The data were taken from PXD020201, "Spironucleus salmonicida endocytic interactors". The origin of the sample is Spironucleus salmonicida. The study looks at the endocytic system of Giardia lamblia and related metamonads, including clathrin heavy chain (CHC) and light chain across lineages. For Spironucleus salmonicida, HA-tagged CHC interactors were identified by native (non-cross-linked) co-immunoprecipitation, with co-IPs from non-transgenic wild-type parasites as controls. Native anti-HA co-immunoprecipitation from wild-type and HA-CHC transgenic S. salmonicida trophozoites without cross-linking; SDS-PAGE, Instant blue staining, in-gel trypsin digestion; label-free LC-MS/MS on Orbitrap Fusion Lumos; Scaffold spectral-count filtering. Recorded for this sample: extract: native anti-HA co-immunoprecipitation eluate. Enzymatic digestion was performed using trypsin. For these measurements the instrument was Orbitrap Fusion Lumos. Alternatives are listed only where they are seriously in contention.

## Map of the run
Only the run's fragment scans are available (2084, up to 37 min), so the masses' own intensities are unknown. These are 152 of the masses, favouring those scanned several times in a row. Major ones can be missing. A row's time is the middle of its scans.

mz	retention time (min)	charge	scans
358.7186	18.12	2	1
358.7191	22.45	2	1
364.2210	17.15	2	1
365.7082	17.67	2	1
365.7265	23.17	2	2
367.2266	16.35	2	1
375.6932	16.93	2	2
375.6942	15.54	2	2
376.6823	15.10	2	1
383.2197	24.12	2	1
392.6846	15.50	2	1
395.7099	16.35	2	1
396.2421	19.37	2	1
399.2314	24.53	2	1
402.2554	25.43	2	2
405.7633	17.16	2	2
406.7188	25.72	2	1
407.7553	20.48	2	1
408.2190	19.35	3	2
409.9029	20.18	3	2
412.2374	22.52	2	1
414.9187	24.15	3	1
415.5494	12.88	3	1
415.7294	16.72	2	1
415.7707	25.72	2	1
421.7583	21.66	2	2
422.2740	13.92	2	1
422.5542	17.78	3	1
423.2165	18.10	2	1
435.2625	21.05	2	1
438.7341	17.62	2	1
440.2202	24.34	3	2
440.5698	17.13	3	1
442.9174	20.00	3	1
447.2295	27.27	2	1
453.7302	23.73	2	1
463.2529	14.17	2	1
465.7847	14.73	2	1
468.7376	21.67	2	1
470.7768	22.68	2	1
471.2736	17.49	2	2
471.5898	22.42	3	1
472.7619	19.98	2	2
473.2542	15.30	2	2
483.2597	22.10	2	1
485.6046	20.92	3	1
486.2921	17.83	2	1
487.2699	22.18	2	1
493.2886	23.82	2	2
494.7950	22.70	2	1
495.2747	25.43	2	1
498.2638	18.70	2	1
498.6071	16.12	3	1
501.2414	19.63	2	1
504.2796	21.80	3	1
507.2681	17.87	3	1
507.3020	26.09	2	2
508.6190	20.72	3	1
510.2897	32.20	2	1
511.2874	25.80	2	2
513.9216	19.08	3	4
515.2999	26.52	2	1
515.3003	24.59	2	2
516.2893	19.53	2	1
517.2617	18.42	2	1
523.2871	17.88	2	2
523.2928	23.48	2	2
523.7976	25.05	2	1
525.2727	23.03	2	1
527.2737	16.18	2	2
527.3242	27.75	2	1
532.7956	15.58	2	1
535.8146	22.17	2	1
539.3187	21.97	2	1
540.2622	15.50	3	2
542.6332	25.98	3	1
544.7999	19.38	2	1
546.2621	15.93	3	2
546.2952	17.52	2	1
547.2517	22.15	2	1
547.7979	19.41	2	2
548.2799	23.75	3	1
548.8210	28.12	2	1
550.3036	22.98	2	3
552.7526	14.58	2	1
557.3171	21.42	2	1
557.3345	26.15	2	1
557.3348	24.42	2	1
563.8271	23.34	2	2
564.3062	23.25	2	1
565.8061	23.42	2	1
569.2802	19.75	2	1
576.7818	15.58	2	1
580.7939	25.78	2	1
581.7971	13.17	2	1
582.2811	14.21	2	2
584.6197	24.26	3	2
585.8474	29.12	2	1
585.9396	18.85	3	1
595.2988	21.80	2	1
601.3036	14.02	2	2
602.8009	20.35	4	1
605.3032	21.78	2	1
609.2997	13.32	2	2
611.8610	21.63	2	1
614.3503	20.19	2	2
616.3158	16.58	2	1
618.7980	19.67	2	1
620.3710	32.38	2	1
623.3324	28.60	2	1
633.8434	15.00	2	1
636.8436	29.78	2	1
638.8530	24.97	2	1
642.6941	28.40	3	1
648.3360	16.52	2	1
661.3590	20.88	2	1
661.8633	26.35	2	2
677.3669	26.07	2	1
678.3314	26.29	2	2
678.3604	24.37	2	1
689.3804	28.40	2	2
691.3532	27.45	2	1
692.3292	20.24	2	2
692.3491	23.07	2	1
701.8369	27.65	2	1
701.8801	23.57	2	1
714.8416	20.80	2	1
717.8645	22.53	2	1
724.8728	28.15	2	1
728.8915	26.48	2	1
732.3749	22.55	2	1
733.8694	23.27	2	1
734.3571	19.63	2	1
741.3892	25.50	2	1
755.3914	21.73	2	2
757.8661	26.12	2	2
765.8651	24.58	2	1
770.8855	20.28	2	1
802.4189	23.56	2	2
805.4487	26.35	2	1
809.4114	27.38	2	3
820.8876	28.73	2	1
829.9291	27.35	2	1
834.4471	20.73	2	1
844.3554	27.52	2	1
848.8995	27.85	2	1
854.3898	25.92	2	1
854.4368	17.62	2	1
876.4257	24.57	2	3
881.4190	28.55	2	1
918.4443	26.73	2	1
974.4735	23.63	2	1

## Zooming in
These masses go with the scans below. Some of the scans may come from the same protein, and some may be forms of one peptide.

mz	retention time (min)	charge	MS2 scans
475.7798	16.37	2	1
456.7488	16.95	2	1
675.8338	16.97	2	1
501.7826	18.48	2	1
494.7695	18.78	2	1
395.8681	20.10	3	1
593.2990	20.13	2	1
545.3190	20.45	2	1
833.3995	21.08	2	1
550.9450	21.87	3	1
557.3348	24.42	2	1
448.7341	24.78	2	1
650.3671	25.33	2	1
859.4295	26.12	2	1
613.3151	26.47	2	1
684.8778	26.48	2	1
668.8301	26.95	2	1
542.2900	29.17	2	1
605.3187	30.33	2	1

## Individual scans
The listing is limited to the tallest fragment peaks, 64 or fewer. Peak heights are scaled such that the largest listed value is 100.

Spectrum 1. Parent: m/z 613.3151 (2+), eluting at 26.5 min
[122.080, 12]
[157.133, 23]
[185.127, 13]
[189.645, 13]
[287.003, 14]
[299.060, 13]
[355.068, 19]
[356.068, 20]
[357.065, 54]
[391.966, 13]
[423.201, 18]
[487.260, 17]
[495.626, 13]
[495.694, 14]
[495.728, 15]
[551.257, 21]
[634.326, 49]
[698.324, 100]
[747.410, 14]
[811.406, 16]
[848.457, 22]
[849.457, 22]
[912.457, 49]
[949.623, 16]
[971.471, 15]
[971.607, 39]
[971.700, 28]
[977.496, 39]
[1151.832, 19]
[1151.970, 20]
Explained peaks: a2 at 157.133; b2 at 185.127; y3 at 423.201; y4-CH4SO at 487.260; y4 at 551.257; y5-CH4SO at 634.326; y5 at 698.324; y6-CH4SO at 747.410; y6 at 811.406; y7-CH4SO at 848.457; y7-CH4SO 13C at 849.457; y7 at 912.457; y8-CH4SO at 977.496
Possible identities:
  ALETIFQTM(ox)R (0.99)
Protein: Uncharacterized protein (SS50377_15705, V6LIM8)

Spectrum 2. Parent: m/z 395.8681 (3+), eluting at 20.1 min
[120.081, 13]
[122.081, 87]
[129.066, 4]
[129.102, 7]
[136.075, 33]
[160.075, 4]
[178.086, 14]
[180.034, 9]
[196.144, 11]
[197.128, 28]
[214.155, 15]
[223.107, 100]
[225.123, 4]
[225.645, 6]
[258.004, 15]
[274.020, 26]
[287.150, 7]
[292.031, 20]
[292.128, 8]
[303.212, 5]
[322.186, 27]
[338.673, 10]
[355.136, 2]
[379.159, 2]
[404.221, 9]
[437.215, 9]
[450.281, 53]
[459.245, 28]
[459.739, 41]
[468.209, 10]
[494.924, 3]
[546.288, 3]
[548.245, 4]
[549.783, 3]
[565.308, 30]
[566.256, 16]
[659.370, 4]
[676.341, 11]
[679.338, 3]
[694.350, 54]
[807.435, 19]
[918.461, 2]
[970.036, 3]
Explained peaks: imm(F) at 120.081; y1-H2O at 129.102; imm(Y) at 136.075; a2 at 223.107; y3^2 at 225.645; internal YQ at 292.128; y2 at 303.212; y5-H2O^2 at 338.673; b3 at 379.159; y6^2 at 404.221; y3 at 450.281; y7-H2O^2 at 459.245; y7-NH3^2 at 459.739; internal EDFR at 548.245; y8^2 at 549.783; y4 at 565.308; y5-H2O at 676.341; y5 at 694.350; y6 at 807.435; y7-NH3 at 918.461
Possible identities:
  SYQIEDFRK (0.99)
Protein: 40S ribosomal protein S6 (SS50377_15858, V6LIB3)

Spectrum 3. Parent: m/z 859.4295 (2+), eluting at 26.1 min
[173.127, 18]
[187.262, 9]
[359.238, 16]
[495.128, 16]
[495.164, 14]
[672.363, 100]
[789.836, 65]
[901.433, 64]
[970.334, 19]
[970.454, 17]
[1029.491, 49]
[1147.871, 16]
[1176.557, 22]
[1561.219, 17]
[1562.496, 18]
Explained peaks: a2 at 173.127; y3 at 359.238; y6 at 672.363; y8 at 901.433; y9 at 1029.491; y10 at 1176.557
Possible identities:
  SIVNQFQNDPTDALR (0.90)
Protein: Uncharacterized protein (SS50377_10281, V6M011)

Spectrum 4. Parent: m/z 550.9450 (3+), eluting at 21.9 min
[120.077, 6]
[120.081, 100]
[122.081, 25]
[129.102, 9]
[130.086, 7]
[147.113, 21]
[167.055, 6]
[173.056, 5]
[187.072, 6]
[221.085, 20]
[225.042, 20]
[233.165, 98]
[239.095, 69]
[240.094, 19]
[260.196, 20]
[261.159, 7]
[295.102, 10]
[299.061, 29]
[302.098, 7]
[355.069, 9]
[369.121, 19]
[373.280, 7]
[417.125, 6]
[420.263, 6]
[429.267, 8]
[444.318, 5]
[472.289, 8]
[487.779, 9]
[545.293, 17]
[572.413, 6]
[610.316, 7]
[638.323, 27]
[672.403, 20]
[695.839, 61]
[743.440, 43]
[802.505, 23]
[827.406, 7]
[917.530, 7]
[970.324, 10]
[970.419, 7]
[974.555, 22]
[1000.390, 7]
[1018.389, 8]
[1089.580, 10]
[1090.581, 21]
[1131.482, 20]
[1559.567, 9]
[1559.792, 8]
Explained peaks: imm(F) at 120.081; y1-H2O at 129.102; y1-NH3 at 130.086; y1 at 147.113; internal DG at 173.056; internal GE at 187.072; a2 at 233.165; y2 at 260.196; b2 at 261.159; internal DGE at 302.098; y3 at 373.280; internal DGED at 417.125; y4 at 444.318; y9^2 at 487.779; y10^2 at 545.293; y5 at 572.413; y12^2 at 638.323; y13^2 at 695.839; y7 at 802.505; y8 at 917.530; y9 at 974.555; y10 at 1089.580
Possible identities:
  FIDGEDGDTEKAIIK (0.99)
Protein: Uncharacterized protein (SS50377_16386, V6LH33)

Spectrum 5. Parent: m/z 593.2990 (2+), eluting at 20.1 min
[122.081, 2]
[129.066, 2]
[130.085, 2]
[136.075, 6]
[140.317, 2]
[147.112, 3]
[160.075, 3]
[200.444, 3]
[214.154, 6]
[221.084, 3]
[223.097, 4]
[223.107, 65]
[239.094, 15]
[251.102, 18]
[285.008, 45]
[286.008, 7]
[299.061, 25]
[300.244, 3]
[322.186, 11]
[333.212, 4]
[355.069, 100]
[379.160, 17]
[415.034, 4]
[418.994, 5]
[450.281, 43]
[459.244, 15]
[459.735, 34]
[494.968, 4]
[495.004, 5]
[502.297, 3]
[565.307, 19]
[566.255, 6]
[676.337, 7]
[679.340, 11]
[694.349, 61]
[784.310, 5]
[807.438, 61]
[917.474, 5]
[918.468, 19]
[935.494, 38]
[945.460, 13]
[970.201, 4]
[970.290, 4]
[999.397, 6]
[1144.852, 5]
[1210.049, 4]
The same neutral mass as scan 2, at another charge and at about the same time. The peaks in common include scan 2's b3, y3, y4, y5 and y6.
Explained peaks: y1-NH3 at 130.085; imm(Y) at 136.075; y1 at 147.112; a2 at 223.107; b2 at 251.102; b3 at 379.160; y3 at 450.281; y7-H2O^2 at 459.244; y7-NH3^2 at 459.735; y4 at 565.307; y5-H2O at 676.337; y5 at 694.349; y6 at 807.438; y7-H2O at 917.474; y7-NH3 at 918.468; y7 at 935.494
Possible identities:
  SYQIEDFRK (0.99)
Protein: 40S ribosomal protein S6 (SS50377_15858, V6LIB3)

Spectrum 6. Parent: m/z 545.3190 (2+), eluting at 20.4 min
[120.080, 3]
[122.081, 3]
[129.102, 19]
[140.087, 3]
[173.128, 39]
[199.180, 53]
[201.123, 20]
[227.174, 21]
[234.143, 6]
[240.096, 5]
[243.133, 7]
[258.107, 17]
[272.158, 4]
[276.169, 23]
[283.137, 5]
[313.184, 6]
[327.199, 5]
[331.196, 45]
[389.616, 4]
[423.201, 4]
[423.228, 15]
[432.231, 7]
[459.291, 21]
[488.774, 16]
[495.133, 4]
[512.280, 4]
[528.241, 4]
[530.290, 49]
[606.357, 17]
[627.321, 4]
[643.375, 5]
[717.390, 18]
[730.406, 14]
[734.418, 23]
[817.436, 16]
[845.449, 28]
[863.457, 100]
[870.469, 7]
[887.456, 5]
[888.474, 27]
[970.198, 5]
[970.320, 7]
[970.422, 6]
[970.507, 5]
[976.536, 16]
Explained peaks: imm(F) at 120.080; y1-H2O at 129.102; a2 at 199.180; b2 at 227.174; y2 at 234.143; internal EQ-H2O at 240.096; internal LE at 243.133; internal EQ at 258.107; internal FK at 276.169; y3-H2O at 313.184; y3 at 331.196; y7-H2O^2 at 423.228; y7^2 at 432.231; y4 at 459.291; y8^2 at 488.774; y5 at 606.357; y6-NH3 at 717.390; y6 at 734.418; y7-H2O at 845.449; y7 at 863.457; y8 at 976.536
Possible identities:
  LLEQFKPSK (0.99)
Protein: 40S ribosomal protein S6 (SS50377_15858, V6LIB3)

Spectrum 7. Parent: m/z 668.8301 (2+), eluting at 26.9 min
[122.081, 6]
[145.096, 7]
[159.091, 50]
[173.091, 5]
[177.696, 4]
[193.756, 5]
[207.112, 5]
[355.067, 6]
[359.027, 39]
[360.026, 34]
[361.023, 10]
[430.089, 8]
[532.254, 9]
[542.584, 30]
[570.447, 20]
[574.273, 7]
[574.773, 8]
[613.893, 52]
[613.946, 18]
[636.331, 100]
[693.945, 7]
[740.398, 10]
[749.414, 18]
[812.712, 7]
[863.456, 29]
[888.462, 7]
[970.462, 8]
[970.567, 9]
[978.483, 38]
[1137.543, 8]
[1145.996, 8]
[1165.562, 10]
Explained peaks: a2 at 145.096; imm(W) at 159.091; b2 at 173.091; y10-NH3^2 at 574.273; y10-NH3^2 13C at 574.773; y6 at 636.331; y7 at 749.414; y8 at 863.456; y9 at 978.483
Possible identities:
  TAWDNLPASSFK (0.90)
Protein: Uncharacterized protein (SS50377_15705, V6LIM8)

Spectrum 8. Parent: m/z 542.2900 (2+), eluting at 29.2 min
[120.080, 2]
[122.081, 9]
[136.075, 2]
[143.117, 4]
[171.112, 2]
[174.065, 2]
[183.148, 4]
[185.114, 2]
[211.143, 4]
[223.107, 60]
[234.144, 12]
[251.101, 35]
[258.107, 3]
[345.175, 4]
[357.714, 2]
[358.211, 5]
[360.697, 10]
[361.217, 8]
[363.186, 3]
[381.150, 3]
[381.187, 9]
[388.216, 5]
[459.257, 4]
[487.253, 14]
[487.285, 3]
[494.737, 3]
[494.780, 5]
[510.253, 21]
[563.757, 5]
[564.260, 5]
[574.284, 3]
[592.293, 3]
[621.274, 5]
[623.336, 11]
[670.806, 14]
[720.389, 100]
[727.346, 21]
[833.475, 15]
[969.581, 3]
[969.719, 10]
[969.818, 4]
Explained peaks: imm(F) at 120.080; imm(Y) at 136.075; internal IP-CO at 183.148; internal IP at 211.143; a2 at 223.107; y2 at 234.144; b2 at 251.101; y3-H2O at 345.175; internal PLF at 358.211; y6^2 at 360.697; y3 at 363.186; internal PLFE at 487.253; y4 at 510.253; internal PLFES at 574.284; y5 at 623.336; y6 at 720.389; y7 at 833.475
Possible identities:
  SYIPLFESK (0.99)
Protein: protein-tyrosine-phosphatase (SS50377_15543, V6LJI4)

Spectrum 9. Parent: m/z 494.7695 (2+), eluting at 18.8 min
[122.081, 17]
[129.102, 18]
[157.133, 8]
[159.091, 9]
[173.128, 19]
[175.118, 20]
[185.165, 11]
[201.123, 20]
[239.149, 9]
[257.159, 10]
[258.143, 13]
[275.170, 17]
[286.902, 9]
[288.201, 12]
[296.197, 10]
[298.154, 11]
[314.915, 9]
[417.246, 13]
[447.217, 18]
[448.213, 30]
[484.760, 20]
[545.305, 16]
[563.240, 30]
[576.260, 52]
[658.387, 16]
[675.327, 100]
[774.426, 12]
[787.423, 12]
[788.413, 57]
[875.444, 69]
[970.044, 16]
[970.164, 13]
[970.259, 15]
Explained peaks: y1-H2O at 129.102; a2 at 173.128; b2 at 201.123; y2-H2O at 257.159; y2-NH3 at 258.143; y2 at 275.170; b3-H2O at 296.197; y4 at 447.217; y5 at 576.260; y6 at 675.327; y7 at 788.413; y8 at 875.444
Possible identities:
  ISIVEGDQK (0.99)
Protein: Uncharacterized protein (SS50377_18737, V6LD99)

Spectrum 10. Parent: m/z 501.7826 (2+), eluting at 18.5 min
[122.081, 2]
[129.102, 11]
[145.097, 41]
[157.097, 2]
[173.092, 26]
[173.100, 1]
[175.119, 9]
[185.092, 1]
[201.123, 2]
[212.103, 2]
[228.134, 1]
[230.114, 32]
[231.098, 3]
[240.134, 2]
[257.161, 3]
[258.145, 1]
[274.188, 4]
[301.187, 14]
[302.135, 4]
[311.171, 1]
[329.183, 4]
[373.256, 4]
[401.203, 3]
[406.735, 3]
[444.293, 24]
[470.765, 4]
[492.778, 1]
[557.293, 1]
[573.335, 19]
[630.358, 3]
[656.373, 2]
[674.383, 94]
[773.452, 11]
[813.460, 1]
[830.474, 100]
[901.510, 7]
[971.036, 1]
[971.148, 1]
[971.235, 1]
Explained peaks: internal GV-CO at 129.102; a2 at 145.097; internal GV at 157.097; b2 at 173.092; y1 at 175.119; internal VT at 201.123; b3-H2O at 212.103; internal AGV at 228.134; b3 at 230.114; internal TE at 231.098; internal GVT-H2O at 240.134; y2-NH3 at 257.161; internal GVT at 258.145; y2 at 274.188; a4 at 301.187; internal TEA at 302.135; b4-H2O at 311.171; b4 at 329.183; y3 at 373.256; internal VTEA at 401.203; y8-H2O^2 at 406.735; y4 at 444.293; precursor-H2O^2 at 492.778; y5 at 573.335; y6-H2O at 656.373; y6 at 674.383; y7 at 773.452; y8 at 830.474; y9 at 901.510
Possible identities:
  TAGVTEAVVR (0.99)
Protein: FeFe-hydrogenase 5 (SS50377_17238, K7REK6)

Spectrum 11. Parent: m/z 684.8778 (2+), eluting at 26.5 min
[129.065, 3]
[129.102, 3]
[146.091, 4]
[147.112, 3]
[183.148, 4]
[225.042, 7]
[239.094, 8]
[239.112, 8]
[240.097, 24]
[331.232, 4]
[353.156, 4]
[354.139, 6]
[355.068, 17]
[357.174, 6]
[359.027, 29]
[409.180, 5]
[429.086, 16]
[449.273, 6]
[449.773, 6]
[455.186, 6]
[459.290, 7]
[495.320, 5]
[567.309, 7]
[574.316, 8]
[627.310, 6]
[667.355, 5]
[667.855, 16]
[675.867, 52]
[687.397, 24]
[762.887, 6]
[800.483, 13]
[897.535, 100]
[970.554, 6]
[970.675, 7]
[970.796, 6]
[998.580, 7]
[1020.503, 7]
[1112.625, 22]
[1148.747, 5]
Explained peaks: y1-H2O at 129.102; y1 at 147.112; b2-H2O at 239.112; b2-NH3 at 240.097; y3 at 331.232; b3-H2O at 353.156; b3-NH3 at 354.139; internal LDQ at 357.174; y8^2 at 449.273; y8^2 13C at 449.773; b4-NH3 at 455.186; y4 at 459.290; internal PILDQ at 567.309; y5 at 574.316; precursor-H2O^2 at 675.867; y6 at 687.397; y7 at 800.483; y8 at 897.535; y9 at 998.580; b9-H2O at 1020.503; y10 at 1112.625
Possible identities:
  QQNTPILDQLAK (0.99)
Protein: Uncharacterized protein (SS50377_16232, V6LH90)

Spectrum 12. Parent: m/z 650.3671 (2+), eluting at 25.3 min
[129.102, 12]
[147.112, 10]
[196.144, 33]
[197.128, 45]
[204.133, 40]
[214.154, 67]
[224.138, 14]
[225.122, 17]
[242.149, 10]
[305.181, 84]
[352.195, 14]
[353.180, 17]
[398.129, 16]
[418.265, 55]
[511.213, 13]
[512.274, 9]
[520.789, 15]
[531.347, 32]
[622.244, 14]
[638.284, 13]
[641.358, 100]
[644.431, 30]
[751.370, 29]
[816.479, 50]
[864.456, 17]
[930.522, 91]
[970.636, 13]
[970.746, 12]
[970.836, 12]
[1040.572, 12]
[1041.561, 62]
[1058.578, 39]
Explained peaks: y1-H2O at 129.102; y1 at 147.112; y2 at 204.133; a2 at 214.154; b2-H2O at 224.138; b2-NH3 at 225.122; b2 at 242.149; y3 at 305.181; b3-H2O at 352.195; b3-NH3 at 353.180; y4 at 418.265; y10-H2O^2 at 520.789; y5 at 531.347; b6-H2O at 638.284; precursor-H2O^2 at 641.358; y6 at 644.431; b7-H2O at 751.370; y8 at 816.479; b8-H2O at 864.456; y9 at 930.522; y10-H2O at 1040.572; y10-NH3 at 1041.561; y10 at 1058.578
Possible identities:
  QLQNGDLLLTGK (0.99)
Protein: Uncharacterized protein (SS50377_12690, V6M1W4)

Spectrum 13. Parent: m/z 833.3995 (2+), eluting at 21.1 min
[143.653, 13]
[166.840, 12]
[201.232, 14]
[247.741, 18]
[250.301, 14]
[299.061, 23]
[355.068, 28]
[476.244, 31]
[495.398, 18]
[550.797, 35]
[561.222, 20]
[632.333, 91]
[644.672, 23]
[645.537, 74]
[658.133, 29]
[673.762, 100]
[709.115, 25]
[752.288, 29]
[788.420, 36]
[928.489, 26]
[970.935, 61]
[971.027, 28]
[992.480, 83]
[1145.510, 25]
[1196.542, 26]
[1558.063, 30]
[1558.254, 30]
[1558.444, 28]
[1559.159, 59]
Explained peaks: y4 at 476.244; y6 at 632.333; y8 at 788.420; y10 at 992.480; y12 at 1196.542
Possible identities:
  VGLAEGM(ox)GM(ox)GVGVTAER (0.90)
Protein: FeFe-hydrogenase 5 (SS50377_17238, K7REK6)

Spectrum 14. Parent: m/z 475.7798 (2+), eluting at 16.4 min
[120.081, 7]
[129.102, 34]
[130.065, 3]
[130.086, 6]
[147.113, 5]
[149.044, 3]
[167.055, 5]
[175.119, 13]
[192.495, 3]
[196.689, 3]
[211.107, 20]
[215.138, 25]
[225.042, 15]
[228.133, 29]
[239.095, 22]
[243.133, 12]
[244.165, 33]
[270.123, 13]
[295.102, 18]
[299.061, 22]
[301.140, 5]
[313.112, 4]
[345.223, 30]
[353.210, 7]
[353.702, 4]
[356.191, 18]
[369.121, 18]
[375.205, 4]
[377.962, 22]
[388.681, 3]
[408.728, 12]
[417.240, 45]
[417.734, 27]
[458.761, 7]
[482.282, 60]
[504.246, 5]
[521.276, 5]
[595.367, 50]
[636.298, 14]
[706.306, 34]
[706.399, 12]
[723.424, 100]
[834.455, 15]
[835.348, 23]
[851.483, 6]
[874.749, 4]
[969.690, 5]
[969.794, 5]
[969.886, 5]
Explained peaks: y1 at 175.119; b2-NH3 at 211.107; b2 at 228.133; y3 at 345.223; y6-NH3^2 at 353.702; b3 at 356.191; y7-NH3^2 at 417.734; y4 at 482.282; y5 at 595.367; y6-NH3 at 706.399; y6 at 723.424; y7-NH3 at 834.455; y7 at 851.483
Possible identities:
  VQQLHGLR (0.99)
Protein: 40S ribosomal protein S6 (SS50377_15858, V6LIB3)
Further peaks fit a co-eluting peptide: IESDEMPK/2 at m/z 474.72, with y1 at 147.113; b2 at 243.133; y2 at 244.165; y3 at 375.205; y4 at 504.246; y6 at 706.306; y7 at 835.348

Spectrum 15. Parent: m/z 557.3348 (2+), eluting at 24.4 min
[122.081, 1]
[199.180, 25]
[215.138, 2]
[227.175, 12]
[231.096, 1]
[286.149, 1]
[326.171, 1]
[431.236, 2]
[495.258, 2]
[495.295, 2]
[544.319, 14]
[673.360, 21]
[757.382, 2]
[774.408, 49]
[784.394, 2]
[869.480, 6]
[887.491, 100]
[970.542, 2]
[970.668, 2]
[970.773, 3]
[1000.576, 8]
Explained peaks: a2 at 199.180; internal LT at 215.138; b2 at 227.175; internal TE at 231.096; y2-NH3 at 286.149; y3 at 431.236; y4 at 544.319; y5 at 673.360; y6-NH3 at 757.382; y6 at 774.408; y7-H2O at 869.480; y7 at 887.491; y8 at 1000.576
Possible identities:
  IILTEIQQR (0.99)
Protein: Uncharacterized protein (SS50377_10281, V6M011)

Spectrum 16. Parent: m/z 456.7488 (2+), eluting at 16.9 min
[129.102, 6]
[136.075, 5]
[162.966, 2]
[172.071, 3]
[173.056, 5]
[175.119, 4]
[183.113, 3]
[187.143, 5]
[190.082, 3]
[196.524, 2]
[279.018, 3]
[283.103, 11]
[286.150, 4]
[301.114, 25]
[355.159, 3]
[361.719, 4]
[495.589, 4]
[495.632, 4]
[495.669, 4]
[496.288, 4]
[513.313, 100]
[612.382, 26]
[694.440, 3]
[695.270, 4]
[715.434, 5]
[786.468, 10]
Explained peaks: b2 at 173.056; y1 at 175.119; b3-H2O at 283.103; y2-NH3 at 286.150; b3 at 301.114; y4-NH3 at 496.288; y4 at 513.313; y5 at 612.382
Possible identities:
  DGQVPLQR (0.98)
Protein: Uncharacterized protein (SS50377_16275, V6LI22)

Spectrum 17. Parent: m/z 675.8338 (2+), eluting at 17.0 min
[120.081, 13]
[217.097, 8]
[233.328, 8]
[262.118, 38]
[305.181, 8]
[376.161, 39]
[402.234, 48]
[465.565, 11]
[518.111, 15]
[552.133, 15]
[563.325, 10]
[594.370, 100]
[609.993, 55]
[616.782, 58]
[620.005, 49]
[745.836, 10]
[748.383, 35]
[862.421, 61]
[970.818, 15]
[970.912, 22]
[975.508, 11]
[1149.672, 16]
Explained peaks: imm(F) at 120.081; b2 at 262.118; y3 at 305.181; b3 at 376.161; y4 at 402.234; y8 at 748.383; y10 at 975.508
Possible identities:
  FNNINSATSPASK (0.99)
Protein: Uncharacterized protein (SS50377_16386, V6LH33)

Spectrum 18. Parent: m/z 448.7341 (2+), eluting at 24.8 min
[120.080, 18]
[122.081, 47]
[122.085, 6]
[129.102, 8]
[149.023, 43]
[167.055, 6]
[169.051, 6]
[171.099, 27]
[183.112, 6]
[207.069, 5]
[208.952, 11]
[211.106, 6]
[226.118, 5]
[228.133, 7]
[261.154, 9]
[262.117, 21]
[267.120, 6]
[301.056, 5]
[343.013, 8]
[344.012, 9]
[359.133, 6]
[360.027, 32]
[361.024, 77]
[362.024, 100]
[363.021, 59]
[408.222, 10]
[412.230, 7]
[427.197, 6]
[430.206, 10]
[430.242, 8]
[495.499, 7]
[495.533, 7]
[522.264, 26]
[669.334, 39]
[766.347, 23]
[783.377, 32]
Explained peaks: imm(F) at 120.080; y1-H2O at 129.102; b2-NH3 at 211.106; b2 at 228.133; y2 at 261.154; y3 at 408.222; y4 at 522.264; y5 at 669.334; y6-NH3 at 766.347; y6 at 783.377
Possible identities:
  LNFNFNK (0.99)
Protein: Uncharacterized protein (SS50377_16232, V6LH90)

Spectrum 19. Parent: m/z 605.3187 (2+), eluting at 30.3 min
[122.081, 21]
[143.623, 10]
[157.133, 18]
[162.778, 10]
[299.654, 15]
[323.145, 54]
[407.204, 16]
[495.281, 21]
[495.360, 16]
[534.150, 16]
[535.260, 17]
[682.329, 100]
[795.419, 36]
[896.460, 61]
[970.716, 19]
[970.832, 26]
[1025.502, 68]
Relative to scan 1, this peptide measures about 15.99 Da lighter. Moved by the same mass: that scan's y3 to 407.204, y4 to 535.260, y5 to 682.329, y6 to 795.419, y7 to 896.460.
Explained peaks: a2 at 157.133; y3 at 407.204; y4 at 535.260; y5 at 682.329; y6 at 795.419; y7 at 896.460; y8 at 1025.502
Possible identities:
  ALETIFQTMR (0.99)
Protein: Uncharacterized protein (SS50377_15705, V6LIM8)

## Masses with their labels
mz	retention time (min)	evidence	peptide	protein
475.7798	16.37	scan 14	VQQLHGLR	40S ribosomal protein S6 (V6LIB3)
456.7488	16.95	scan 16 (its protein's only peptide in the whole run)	DGQVPLQR	Uncharacterized protein (V6LI22) (rests on one peptide)
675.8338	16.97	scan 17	FNNINSATSPASK	Uncharacterized protein (V6LH33)
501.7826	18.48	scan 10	TAGVTEAVVR	FeFe-hydrogenase 5 (K7REK6)
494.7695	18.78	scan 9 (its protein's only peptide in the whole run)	ISIVEGDQK	Uncharacterized protein (V6LD99) (rests on one peptide)
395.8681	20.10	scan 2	SYQIEDFRK	40S ribosomal protein S6 (V6LIB3)
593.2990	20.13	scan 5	SYQIEDFRK	40S ribosomal protein S6 (V6LIB3)
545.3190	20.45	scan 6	LLEQFKPSK	40S ribosomal protein S6 (V6LIB3)
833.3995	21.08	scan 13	VGLAEGM(ox)GM(ox)GVGVTAER	FeFe-hydrogenase 5 (K7REK6)
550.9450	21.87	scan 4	FIDGEDGDTEKAIIK	Uncharacterized protein (V6LH33)
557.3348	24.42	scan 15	IILTEIQQR	Uncharacterized protein (V6M011)
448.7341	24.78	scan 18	LNFNFNK	Uncharacterized protein (V6LH90)
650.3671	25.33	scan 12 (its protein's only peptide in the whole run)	QLQNGDLLLTGK	Uncharacterized protein (V6M1W4) (rests on one peptide)
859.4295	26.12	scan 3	SIVNQFQNDPTDALR	Uncharacterized protein (V6M011)
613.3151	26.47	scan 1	ALETIFQTM(ox)R	Uncharacterized protein (V6LIM8)
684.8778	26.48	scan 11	QQNTPILDQLAK	Uncharacterized protein (V6LH90)
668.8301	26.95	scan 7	TAWDNLPASSFK	Uncharacterized protein (V6LIM8)
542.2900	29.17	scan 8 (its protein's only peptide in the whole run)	SYIPLFESK	protein-tyrosine-phosphatase (V6LJI4) (rests on one peptide)
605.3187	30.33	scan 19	ALETIFQTMR	Uncharacterized protein (V6LIM8)

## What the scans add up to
- Scans 1, 7 and 19: 2 peptides of Uncharacterized protein (SS50377_15705, V6LIM8). These scans cover residues 204-225 of its 471 residues.
- Scans 2, 5, 6 and 14: 3 peptides of 40S ribosomal protein S6 (SS50377_15858, V6LIB3). These scans cover residues 21-37 and 220-228 of its 228 residues.
- Scans 3 and 15: 2 peptides of Uncharacterized protein (SS50377_10281, V6M011). These scans cover residues 175-183 and 370-384 of its 482 residues.
- Scans 4 and 17: 2 peptides of Uncharacterized protein (SS50377_16386, V6LH33). These scans cover residues 139-151 and 319-333 of its 361 residues.
- Scans 10 and 13: 2 peptides of FeFe-hydrogenase 5 (SS50377_17238, K7REK6). These scans cover residues 125-141 and 316-325 of its 467 residues.
- Scans 11 and 18: 2 peptides of Uncharacterized protein (SS50377_16232, V6LH90). These scans cover residues 232-243 and 343-349 of its 349 residues.